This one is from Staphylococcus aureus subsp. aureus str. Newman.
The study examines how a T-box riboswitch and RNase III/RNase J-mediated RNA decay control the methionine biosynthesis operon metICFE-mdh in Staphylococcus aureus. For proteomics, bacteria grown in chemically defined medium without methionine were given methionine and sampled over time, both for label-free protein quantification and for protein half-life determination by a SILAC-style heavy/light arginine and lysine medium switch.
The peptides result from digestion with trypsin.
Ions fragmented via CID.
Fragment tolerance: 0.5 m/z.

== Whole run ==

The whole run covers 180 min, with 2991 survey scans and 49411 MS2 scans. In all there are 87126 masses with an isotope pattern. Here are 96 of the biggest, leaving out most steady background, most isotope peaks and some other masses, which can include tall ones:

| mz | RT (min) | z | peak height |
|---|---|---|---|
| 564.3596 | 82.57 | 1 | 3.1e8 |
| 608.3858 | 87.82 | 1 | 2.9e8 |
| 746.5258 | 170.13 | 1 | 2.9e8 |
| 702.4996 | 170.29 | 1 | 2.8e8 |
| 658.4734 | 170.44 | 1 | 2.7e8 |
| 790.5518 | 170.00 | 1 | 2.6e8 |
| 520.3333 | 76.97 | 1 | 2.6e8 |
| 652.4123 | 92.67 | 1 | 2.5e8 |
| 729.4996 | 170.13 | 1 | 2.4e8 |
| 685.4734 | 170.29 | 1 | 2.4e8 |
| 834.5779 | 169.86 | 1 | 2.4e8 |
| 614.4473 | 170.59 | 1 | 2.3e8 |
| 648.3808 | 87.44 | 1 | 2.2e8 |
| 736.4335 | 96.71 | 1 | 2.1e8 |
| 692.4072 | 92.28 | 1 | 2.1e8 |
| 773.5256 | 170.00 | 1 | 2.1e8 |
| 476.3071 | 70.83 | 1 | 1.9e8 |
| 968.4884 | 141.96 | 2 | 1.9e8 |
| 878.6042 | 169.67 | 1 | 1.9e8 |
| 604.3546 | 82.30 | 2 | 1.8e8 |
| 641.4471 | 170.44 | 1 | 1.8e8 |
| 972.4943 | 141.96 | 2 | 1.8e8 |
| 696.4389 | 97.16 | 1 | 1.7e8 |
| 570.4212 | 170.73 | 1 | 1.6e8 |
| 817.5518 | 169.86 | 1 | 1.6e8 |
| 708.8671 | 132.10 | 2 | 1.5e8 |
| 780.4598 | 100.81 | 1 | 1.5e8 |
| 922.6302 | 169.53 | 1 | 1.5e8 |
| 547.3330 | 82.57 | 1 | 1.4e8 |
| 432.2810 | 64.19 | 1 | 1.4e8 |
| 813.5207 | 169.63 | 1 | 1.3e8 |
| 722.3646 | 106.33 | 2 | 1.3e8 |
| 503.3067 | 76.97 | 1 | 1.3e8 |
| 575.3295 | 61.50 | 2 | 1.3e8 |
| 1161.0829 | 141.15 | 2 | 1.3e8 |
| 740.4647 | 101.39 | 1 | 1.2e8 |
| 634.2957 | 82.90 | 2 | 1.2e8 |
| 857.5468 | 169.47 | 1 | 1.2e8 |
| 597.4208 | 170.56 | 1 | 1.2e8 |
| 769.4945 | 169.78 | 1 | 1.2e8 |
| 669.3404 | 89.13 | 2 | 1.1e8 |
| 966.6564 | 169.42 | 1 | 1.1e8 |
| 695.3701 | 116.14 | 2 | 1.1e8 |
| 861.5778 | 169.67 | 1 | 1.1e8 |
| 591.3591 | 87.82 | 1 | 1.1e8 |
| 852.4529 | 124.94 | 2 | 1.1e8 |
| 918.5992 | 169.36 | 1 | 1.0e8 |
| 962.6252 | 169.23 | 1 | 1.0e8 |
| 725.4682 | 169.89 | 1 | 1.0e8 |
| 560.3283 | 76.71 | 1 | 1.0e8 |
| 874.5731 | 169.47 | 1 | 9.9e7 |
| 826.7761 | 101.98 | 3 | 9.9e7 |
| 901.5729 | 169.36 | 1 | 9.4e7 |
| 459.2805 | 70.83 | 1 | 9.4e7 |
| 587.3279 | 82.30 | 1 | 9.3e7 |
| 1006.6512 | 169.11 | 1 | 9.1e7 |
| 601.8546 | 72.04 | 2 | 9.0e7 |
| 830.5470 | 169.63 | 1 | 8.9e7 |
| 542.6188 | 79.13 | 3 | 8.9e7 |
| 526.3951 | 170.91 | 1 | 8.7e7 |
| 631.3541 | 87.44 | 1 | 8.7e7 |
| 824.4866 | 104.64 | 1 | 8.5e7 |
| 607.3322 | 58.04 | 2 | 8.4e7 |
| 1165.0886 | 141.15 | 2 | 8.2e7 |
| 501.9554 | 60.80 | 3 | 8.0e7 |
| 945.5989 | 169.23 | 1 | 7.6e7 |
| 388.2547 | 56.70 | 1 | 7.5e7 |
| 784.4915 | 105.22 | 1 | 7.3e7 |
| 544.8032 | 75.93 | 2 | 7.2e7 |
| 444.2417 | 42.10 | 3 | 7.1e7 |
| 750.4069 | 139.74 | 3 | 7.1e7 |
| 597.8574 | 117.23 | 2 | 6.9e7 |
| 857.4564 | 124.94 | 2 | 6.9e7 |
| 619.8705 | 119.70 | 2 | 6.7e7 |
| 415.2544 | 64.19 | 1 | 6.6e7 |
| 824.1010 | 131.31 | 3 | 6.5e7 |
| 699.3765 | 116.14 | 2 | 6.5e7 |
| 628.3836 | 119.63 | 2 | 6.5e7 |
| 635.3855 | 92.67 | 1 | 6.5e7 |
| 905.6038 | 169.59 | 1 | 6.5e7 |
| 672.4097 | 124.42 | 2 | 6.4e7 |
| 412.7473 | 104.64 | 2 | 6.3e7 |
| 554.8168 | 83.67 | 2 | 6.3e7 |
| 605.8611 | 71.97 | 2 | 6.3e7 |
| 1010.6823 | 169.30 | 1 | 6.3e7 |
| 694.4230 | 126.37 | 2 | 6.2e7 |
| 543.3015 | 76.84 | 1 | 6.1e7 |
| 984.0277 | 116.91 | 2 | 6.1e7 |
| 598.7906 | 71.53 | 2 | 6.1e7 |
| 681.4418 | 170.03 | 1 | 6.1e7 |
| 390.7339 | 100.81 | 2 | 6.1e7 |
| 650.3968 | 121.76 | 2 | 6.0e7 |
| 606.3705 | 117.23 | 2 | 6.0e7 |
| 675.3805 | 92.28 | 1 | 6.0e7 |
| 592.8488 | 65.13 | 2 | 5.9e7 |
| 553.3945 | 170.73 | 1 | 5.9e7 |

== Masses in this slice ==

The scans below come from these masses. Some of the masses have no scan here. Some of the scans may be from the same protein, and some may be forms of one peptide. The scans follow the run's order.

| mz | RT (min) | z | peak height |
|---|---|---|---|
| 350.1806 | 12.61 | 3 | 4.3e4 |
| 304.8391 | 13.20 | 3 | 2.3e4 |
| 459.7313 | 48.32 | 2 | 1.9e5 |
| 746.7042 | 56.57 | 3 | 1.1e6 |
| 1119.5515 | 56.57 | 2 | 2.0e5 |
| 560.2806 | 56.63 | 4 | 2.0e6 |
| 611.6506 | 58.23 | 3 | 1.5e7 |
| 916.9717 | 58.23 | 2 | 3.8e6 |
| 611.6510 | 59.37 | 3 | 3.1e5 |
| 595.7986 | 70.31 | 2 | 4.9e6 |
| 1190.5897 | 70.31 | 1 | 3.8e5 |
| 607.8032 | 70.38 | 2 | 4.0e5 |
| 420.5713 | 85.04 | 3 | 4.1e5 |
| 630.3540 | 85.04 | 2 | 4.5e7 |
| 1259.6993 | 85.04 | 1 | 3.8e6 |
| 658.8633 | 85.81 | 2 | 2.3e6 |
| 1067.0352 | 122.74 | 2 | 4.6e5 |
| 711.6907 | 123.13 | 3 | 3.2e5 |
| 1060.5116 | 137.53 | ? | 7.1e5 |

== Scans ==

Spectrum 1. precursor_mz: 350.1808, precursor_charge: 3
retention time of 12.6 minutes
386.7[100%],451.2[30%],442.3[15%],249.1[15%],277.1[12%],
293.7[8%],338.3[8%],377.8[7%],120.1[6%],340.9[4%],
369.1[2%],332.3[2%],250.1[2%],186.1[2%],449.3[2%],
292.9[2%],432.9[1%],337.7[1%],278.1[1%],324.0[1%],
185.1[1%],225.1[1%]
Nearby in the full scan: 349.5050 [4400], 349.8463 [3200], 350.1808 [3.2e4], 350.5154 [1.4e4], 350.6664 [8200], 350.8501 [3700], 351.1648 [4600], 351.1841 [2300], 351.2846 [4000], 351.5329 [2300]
Annotation:
| m/z | ion |
|---|---|
| 249.1 | a2 |
| 277.1 | b2 |
| 293.7 | y5++ |
| 377.8 | y7-H2O++ |
| 386.7 | y7++ |
| 442.3 | y8-H2O++ |
| 451.2 | y8++ |
Best candidate: FEGEHGAK[Label:13C(6)15N(2)]R[Label:13C(6)15N(4)], secure, 99%
Protein: Enolase (eno, A6QF85)

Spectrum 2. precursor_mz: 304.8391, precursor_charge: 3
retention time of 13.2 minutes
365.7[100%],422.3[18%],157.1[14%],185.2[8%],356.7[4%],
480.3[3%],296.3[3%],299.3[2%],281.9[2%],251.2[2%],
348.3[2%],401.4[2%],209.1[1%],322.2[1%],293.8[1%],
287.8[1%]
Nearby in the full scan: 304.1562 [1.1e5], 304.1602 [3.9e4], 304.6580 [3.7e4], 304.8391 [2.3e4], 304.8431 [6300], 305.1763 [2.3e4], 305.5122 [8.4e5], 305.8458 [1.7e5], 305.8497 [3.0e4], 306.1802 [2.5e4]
Annotation:
| m/z | ion |
|---|---|
| 185.2 | y1 |
| 281.9 | y2 |
| 365.7 | b3 |
Best candidate: AQR[Label:13C(6)15N(4)]QHPR[Label:13C(6)15N(4)], favoured, 75%
Protein: Uncharacterized protein (QU38_00440, A0AA40MLD1), if the peptide is right

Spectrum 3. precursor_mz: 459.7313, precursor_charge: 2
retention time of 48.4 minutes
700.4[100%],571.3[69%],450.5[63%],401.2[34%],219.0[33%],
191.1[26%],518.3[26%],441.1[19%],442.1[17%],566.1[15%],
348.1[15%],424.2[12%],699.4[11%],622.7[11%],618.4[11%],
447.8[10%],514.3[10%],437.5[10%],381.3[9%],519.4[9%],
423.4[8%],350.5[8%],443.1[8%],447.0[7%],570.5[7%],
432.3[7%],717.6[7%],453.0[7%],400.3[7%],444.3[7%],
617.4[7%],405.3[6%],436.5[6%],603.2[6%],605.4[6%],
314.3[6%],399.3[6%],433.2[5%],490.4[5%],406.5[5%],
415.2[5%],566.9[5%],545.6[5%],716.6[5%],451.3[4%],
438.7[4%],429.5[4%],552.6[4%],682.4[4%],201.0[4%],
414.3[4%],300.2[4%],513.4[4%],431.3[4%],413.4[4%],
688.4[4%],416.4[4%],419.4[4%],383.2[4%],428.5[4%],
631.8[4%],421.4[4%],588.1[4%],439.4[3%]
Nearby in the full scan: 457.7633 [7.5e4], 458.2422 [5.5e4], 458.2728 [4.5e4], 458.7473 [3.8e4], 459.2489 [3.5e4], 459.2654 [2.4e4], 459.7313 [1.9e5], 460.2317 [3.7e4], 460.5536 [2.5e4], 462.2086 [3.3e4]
Annotation:
| m/z | ion |
|---|---|
| 191.1 | a2 |
| 219.0 | b2 |
| 314.3 | y2 |
| 348.1 | b3 |
| 401.2 | y3 |
| 405.3 | b4 |
| 424.2 | y7++ |
| 450.5 | prec-H2O++ |
| 514.3 | y4 |
| 518.3 | b5 |
| 519.4 | b5 isotope |
| 571.3 | y5 |
| 605.4 | b6 |
| 682.4 | y6-H2O |
| 700.4 | y6 |
Best candidate: AFEGLSER[Label:13C(6)15N(4)], secure, 99%
Protein: Signal recognition particle protein (ffh, A0A0H3K7R7)

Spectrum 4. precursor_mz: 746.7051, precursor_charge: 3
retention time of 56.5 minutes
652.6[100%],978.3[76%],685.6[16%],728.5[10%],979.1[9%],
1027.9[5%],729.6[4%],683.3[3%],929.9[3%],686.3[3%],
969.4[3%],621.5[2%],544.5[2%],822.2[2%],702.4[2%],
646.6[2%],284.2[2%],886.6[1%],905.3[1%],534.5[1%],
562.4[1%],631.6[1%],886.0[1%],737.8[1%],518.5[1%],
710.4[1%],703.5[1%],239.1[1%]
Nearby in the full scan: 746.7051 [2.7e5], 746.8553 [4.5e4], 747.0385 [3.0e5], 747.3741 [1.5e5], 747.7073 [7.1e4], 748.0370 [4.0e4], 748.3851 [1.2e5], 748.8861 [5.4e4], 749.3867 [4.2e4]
Annotation:
| m/z | ion |
|---|---|
| 652.6 | y19+++ |
| 683.3 | b8 |
| 685.6 | y20+++ |
| 686.3 | y6-NH3 |
| 929.9 | y18++ |
| 978.3 | y19++ |
| 1027.9 | y20++ |
Best candidate: ALVPSGASTGEHEAVELRDGDK, probable, 90%
Protein: Enolase (eno, A6QF85)

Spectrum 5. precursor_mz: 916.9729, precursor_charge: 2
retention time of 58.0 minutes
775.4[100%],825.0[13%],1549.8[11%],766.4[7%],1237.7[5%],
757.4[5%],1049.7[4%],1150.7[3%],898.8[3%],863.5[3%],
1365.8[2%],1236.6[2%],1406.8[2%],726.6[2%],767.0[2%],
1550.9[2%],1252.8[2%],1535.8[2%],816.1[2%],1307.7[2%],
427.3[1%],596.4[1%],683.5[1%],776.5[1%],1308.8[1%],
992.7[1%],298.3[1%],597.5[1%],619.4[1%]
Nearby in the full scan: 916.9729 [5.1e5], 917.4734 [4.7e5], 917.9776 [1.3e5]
Annotation:
| m/z | ion |
|---|---|
| 298.3 | y2 |
| 427.3 | y3 |
| 596.4 | b7 |
| 683.5 | b8 |
| 726.6 | y6 |
| 775.4 | y15++ |
| 825.0 | y16++ or b17++ |
| 863.5 | y7 |
| 1049.7 | y9 |
| 1150.7 | y10 |
| 1236.6 | b13 |
| 1237.7 | y11 |
| 1307.7 | b14 |
| 1365.8 | y13 |
| 1406.8 | b15 |
| 1535.8 | b16 |
| 1549.8 | y15 |
| 1550.9 | y15 isotope |
Best candidate: ALVPSGASTGEHEAVELR[Label:13C(6)15N(4)], secure, 99%
Protein: Enolase (eno, A6QF85)

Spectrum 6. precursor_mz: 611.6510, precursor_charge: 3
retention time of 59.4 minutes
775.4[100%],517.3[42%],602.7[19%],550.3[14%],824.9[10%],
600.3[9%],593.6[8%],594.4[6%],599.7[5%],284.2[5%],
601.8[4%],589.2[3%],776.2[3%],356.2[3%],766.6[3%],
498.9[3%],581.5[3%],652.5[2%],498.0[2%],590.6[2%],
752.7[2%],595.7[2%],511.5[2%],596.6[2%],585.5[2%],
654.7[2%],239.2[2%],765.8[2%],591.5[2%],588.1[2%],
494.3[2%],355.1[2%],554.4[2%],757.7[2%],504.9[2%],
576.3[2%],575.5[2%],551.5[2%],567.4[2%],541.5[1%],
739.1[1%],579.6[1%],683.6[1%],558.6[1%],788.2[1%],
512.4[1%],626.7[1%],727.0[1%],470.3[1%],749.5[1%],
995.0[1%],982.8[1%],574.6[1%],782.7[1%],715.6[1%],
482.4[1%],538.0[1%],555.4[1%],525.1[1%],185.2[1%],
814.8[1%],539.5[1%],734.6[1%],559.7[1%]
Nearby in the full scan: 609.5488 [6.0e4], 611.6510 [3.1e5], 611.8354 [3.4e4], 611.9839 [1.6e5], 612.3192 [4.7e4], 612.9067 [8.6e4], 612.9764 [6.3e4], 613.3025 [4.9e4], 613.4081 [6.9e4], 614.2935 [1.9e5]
Against scan 4, the neutral mass is about 405.16 Da lighter. Moved by the same mass, divided by the ion's charge: scan 4's y19++ to 775.4 (y15++ here), y19+++ to 517.3 (y15+++ here), y20+++ to 550.3 (y16+++ here).
Annotation:
| m/z | ion |
|---|---|
| 284.2 | b3 |
| 517.3 | y15+++ |
| 550.3 | y16+++ |
| 775.4 | y15++ |
| 824.9 | y16++ or b17++ |
Best candidate: ALVPSGASTGEHEAVELR[Label:13C(6)15N(4)], secure, 99%
Protein: Enolase (eno, A6QF85)

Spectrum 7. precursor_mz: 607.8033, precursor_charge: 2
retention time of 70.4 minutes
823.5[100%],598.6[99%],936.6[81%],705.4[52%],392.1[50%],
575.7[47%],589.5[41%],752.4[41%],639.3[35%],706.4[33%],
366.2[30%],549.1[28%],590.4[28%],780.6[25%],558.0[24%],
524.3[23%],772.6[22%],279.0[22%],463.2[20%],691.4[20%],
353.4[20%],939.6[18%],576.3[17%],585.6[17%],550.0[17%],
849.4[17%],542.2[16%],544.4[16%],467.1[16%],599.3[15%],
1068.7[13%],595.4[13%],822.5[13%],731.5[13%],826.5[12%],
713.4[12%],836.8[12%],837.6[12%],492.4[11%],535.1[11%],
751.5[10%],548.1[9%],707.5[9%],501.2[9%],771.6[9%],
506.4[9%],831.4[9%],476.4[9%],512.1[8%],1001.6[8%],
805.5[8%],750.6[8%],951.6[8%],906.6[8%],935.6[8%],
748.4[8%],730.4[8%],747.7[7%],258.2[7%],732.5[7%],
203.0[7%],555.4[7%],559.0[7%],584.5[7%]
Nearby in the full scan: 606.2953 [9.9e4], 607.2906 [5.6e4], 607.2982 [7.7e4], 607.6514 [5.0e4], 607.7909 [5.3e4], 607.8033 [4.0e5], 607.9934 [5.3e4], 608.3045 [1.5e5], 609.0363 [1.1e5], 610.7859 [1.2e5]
Annotation:
| m/z | ion |
|---|---|
| 279.0 | b2 |
| 366.2 | y3 |
| 392.1 | b3 |
| 463.2 | b4 |
| 524.3 | y5 |
| 576.3 | b5 |
| 598.6 | prec-H2O++ |
| 639.3 | y6 |
| 691.4 | b6 |
| 730.4 | b7-H2O |
| 748.4 | b7 |
| 752.4 | y7 |
| 823.5 | y8 |
| 831.4 | b8-H2O |
| 849.4 | b8 |
| 936.6 | y9 |
Best candidate: MM[Oxidation]IALDGTPNK[Label:13C(6)15N(2)], favoured, 75%; alternatively M[Oxidation]MIALDGTPNK[Label:13C(6)15N(2)], outside chance, 20%
Protein: Enolase (eno, A6QF85)

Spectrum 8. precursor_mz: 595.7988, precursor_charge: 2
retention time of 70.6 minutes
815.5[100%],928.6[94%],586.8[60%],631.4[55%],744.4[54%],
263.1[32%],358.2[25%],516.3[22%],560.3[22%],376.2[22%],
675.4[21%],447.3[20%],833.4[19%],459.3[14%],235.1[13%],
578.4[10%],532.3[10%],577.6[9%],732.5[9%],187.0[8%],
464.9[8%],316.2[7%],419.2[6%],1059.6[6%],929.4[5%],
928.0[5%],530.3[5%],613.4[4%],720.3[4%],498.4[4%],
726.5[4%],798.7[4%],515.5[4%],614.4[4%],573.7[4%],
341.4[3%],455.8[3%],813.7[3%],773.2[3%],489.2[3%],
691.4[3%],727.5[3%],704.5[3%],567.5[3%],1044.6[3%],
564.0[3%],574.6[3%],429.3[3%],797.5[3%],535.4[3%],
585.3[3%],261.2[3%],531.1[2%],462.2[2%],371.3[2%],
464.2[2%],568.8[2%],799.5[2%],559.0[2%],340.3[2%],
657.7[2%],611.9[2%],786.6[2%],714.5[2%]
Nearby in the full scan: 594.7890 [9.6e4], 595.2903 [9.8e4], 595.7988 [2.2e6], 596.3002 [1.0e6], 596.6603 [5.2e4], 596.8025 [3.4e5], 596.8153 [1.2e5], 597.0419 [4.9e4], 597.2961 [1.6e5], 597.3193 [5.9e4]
Annotation:
| m/z | ion |
|---|---|
| 235.1 | a2 |
| 261.2 | y2 |
| 263.1 | b2 |
| 316.2 | y6++ |
| 340.3 | y3-H2O |
| 358.2 | y3 or b3-H2O |
| 376.2 | b3 |
| 419.2 | a4 |
| 429.3 | b4-H2O |
| 447.3 | b4 |
| 459.3 | y4 |
| 464.9 | y9++ |
| 498.4 | y5-H2O |
| 516.3 | y5 |
| 532.3 | a5 |
| 560.3 | b5 |
| 586.8 | prec-H2O++ |
| 613.4 | y6-H2O |
| 631.4 | y6 |
| 675.4 | b6 |
| 714.5 | b7-H2O |
| 726.5 | y7-H2O |
| 732.5 | b7 |
| 744.4 | y7 |
| 797.5 | y8-H2O |
| 815.5 | y8 |
| 833.4 | b8 |
| 928.6 | y9 |
| 1044.6 | b10 |
| 1059.6 | y10 |
Best candidate: MMIALDGTPNK, secure, 99%
Protein: Enolase (eno, A6QF85)

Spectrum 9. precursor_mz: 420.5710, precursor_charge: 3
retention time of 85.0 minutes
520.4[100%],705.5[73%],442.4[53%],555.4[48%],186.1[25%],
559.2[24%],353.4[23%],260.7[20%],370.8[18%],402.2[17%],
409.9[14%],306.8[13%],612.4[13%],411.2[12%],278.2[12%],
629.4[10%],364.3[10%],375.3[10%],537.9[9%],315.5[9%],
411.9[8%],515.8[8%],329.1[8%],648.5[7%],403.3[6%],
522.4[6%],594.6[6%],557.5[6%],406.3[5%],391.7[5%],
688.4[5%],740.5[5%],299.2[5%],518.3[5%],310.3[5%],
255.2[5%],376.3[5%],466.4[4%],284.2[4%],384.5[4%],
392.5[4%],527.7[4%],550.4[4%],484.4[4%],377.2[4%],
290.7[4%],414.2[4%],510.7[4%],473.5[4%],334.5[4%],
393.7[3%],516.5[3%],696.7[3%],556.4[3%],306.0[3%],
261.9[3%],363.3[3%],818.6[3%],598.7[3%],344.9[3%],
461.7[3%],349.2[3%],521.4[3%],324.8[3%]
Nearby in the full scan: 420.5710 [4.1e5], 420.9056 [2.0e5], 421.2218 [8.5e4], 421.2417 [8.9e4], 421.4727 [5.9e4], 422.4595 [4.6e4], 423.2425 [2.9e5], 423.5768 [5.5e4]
Annotation:
| m/z | ion |
|---|---|
| 186.1 | a3 |
| 260.7 | y4++ |
| 278.2 | b6++ |
| 306.8 | b7++ |
| 310.3 | y2 |
| 353.4 | y6++ |
| 370.8 | b8++ |
| 406.3 | y3-NH3 |
| 409.9 | y7++ |
| 442.4 | b5 |
| 466.4 | y8++ |
| 520.4 | y4 |
| 521.4 | y4 isotope |
| 555.4 | b6 |
| 556.4 | b6 isotope |
| 559.2 | y10++ |
| 612.4 | b7 |
| 648.5 | y5 |
| 705.5 | y6 |
| 740.5 | b8 |
| 818.6 | y7 |
Best candidate: AAADLLGQPLYK, secure, 99%
Protein: Enolase (eno, A6QF85)

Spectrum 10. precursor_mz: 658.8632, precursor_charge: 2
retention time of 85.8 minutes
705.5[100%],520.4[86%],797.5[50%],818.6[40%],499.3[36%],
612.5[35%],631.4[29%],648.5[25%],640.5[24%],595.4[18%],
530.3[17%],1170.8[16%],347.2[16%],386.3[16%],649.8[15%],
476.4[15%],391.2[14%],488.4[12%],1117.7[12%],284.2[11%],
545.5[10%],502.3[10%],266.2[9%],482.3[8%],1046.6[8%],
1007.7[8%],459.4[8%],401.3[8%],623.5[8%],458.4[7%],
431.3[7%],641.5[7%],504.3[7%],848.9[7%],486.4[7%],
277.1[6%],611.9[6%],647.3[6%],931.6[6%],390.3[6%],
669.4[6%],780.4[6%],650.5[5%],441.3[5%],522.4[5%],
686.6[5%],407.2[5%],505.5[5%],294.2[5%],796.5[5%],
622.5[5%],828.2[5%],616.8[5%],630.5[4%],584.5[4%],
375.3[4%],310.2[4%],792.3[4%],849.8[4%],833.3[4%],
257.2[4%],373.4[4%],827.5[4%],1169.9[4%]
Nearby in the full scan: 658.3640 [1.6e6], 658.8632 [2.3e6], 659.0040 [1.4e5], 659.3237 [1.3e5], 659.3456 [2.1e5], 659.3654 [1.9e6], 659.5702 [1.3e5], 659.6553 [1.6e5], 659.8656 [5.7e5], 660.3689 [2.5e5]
Against scan 9, this peptide measures about 57.02 Da heavier. Shared peaks include that scan's y2, y4, y5, y6 and y7. Moved by the same mass: scan 9's b5 to 499.3, b6 to 612.5, b7 to 669.4, b8 to 797.5.
Annotation:
| m/z | ion |
|---|---|
| 310.2 | y2 |
| 386.3 | b4 |
| 482.3 | b5-NH3 |
| 499.3 | b5 |
| 502.3 | y4-H2O |
| 520.4 | y4 |
| 584.5 | a6 |
| 612.5 | b6 |
| 630.5 | y5-H2O |
| 631.4 | y5-NH3 |
| 648.5 | y5 |
| 649.8 | prec-H2O++ |
| 669.4 | b7 |
| 705.5 | y6 |
| 780.4 | b8-NH3 |
| 797.5 | b8 |
| 818.6 | y7 |
| 931.6 | y8 |
| 1007.7 | b10 |
| 1046.6 | y9 |
| 1117.7 | y10 |
| 1170.8 | b11 or y11-H2O |
Best candidate: [Carbamidomethyl]-AAADLLGQPLYK, favoured, 75%
Protein: Enolase (eno, A6QF85), if the peptide is right

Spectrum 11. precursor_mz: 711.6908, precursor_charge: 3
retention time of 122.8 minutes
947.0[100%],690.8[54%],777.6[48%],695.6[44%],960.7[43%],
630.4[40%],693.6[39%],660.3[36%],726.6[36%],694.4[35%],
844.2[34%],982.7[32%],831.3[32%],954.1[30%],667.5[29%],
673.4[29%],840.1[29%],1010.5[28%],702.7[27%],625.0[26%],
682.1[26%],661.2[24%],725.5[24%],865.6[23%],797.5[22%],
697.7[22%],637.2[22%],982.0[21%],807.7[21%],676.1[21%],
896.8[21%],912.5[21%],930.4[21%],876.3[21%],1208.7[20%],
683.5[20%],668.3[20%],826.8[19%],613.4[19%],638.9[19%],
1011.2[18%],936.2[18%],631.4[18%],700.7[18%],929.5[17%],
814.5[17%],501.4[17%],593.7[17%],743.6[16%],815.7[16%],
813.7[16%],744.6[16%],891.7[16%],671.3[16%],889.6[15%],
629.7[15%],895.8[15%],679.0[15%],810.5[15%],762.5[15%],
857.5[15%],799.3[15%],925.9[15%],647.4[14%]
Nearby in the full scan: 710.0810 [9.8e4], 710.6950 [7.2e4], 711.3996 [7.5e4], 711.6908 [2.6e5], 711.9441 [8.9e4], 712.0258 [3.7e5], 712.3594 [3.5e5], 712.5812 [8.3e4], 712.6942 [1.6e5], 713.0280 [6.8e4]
Annotation:
| m/z | ion |
|---|---|
| 501.4 | y4 |
| 613.4 | b6 |
| 630.4 | y5 |
| 631.4 | y5 isotope |
| 660.3 | b12++ |
| 695.6 | b13++ or y12-H2O++ |
| 726.6 | b7 |
| 743.6 | b14-H2O++ or y6 |
| 810.5 | b8-NH3 |
| 814.5 | y7 |
| 840.1 | y15++ |
| 896.8 | y16++ |
| 912.5 | y8-NH3 |
| 925.9 | b17++ |
| 929.5 | y8 |
| 960.7 | y17++ |
Best candidate: VNQIGTLTETFDAIEM[Oxidation]AQK[Label:13C(6)15N(2)], secure, 99%
Protein: Enolase (eno, A6QF85)

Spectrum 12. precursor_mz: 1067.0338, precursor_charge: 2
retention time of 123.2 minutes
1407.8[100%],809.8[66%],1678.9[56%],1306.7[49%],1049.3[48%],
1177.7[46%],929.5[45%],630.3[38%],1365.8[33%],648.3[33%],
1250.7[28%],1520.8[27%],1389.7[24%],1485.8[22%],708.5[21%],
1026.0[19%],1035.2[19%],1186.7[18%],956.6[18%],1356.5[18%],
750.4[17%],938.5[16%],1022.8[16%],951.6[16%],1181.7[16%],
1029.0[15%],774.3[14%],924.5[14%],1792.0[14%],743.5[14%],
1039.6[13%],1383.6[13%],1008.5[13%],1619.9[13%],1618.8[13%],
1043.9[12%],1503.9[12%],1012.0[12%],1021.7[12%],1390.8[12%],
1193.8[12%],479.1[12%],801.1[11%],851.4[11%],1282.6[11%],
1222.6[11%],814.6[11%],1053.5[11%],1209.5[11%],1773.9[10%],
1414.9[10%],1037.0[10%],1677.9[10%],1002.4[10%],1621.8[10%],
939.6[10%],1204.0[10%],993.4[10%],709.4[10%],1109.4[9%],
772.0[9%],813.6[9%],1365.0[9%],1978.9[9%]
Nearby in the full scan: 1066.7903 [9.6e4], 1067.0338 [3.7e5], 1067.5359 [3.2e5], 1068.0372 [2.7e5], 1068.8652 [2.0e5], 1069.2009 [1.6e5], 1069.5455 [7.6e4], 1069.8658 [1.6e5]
The same neutral mass as scan 11, at another charge and at about the same time. The peaks in common include that scan's y5, y7 and y8.
Annotation:
| m/z | ion |
|---|---|
| 630.3 | y5 |
| 708.5 | b7-H2O |
| 743.5 | y6 |
| 814.6 | y7 |
| 929.5 | y8 |
| 938.5 | b9-H2O |
| 956.6 | b9 |
| 1039.6 | b10-H2O |
| 1177.7 | y10 |
| 1186.7 | b11-H2O |
| 1306.7 | y11 |
| 1407.8 | y12 |
| 1485.8 | b14-H2O |
| 1503.9 | b14 |
| 1520.8 | y13 |
| 1621.8 | y14 |
| 1678.9 | y15 |
| 1773.9 | y16-H2O |
| 1792.0 | y16 |
Best candidate: VNQIGTLTETFDAIEM[Oxidation]AQK[Label:13C(6)15N(2)], secure, 99%
Protein: Enolase (eno, A6QF85)

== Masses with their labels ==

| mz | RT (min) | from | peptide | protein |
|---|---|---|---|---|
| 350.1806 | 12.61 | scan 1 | FEGEHGAK[Label:13C(6)15N(2)]R[Label:13C(6)15N(4)] | eno |
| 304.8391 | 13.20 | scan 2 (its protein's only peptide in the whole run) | AQR[Label:13C(6)15N(4)]QHPR[Label:13C(6)15N(4)] (uncertain) | Uncharacterized protein (A0AA40MLD1), if the peptide is right (rests on one peptide) |
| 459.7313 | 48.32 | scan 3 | AFEGLSER[Label:13C(6)15N(4)] | ffh |
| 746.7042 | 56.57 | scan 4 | ALVPSGASTGEHEAVELRDGDK | eno |
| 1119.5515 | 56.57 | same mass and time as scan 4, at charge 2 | ALVPSGASTGEHEAVELRDGDK | eno |
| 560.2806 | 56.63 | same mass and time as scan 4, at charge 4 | ALVPSGASTGEHEAVELRDGDK | eno |
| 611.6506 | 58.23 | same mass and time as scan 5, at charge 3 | ALVPSGASTGEHEAVELR[Label:13C(6)15N(4)] | eno |
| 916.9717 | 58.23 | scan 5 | ALVPSGASTGEHEAVELR[Label:13C(6)15N(4)] | eno |
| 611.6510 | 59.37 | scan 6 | ALVPSGASTGEHEAVELR[Label:13C(6)15N(4)] | eno |
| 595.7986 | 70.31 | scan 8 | MMIALDGTPNK | eno |
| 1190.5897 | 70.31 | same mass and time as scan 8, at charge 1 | MMIALDGTPNK | eno |
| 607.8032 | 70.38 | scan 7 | MM[Oxidation]IALDGTPNK[Label:13C(6)15N(2)] (site uncertain) | eno |
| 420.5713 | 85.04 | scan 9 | AAADLLGQPLYK | eno |
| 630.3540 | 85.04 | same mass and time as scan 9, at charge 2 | AAADLLGQPLYK | eno |
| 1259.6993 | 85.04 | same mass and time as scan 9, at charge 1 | AAADLLGQPLYK | eno |
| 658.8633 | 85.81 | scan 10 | [Carbamidomethyl]-AAADLLGQPLYK (uncertain) | eno, if the peptide is right |
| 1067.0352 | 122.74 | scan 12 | VNQIGTLTETFDAIEM[Oxidation]AQK[Label:13C(6)15N(2)] | eno |
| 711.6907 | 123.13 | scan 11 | VNQIGTLTETFDAIEM[Oxidation]AQK[Label:13C(6)15N(2)] | eno |
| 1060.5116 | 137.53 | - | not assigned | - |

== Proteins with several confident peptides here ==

- Scans 1, 4, 5, 6, 7, 8, 9, 11 and 12: 6 peptides of Enolase (eno, A6QF85). These scans cover residues 35-56, 95-105, 123-134, 261-269 and 344-362 of its 434 residues. Scan 10 may belong here too.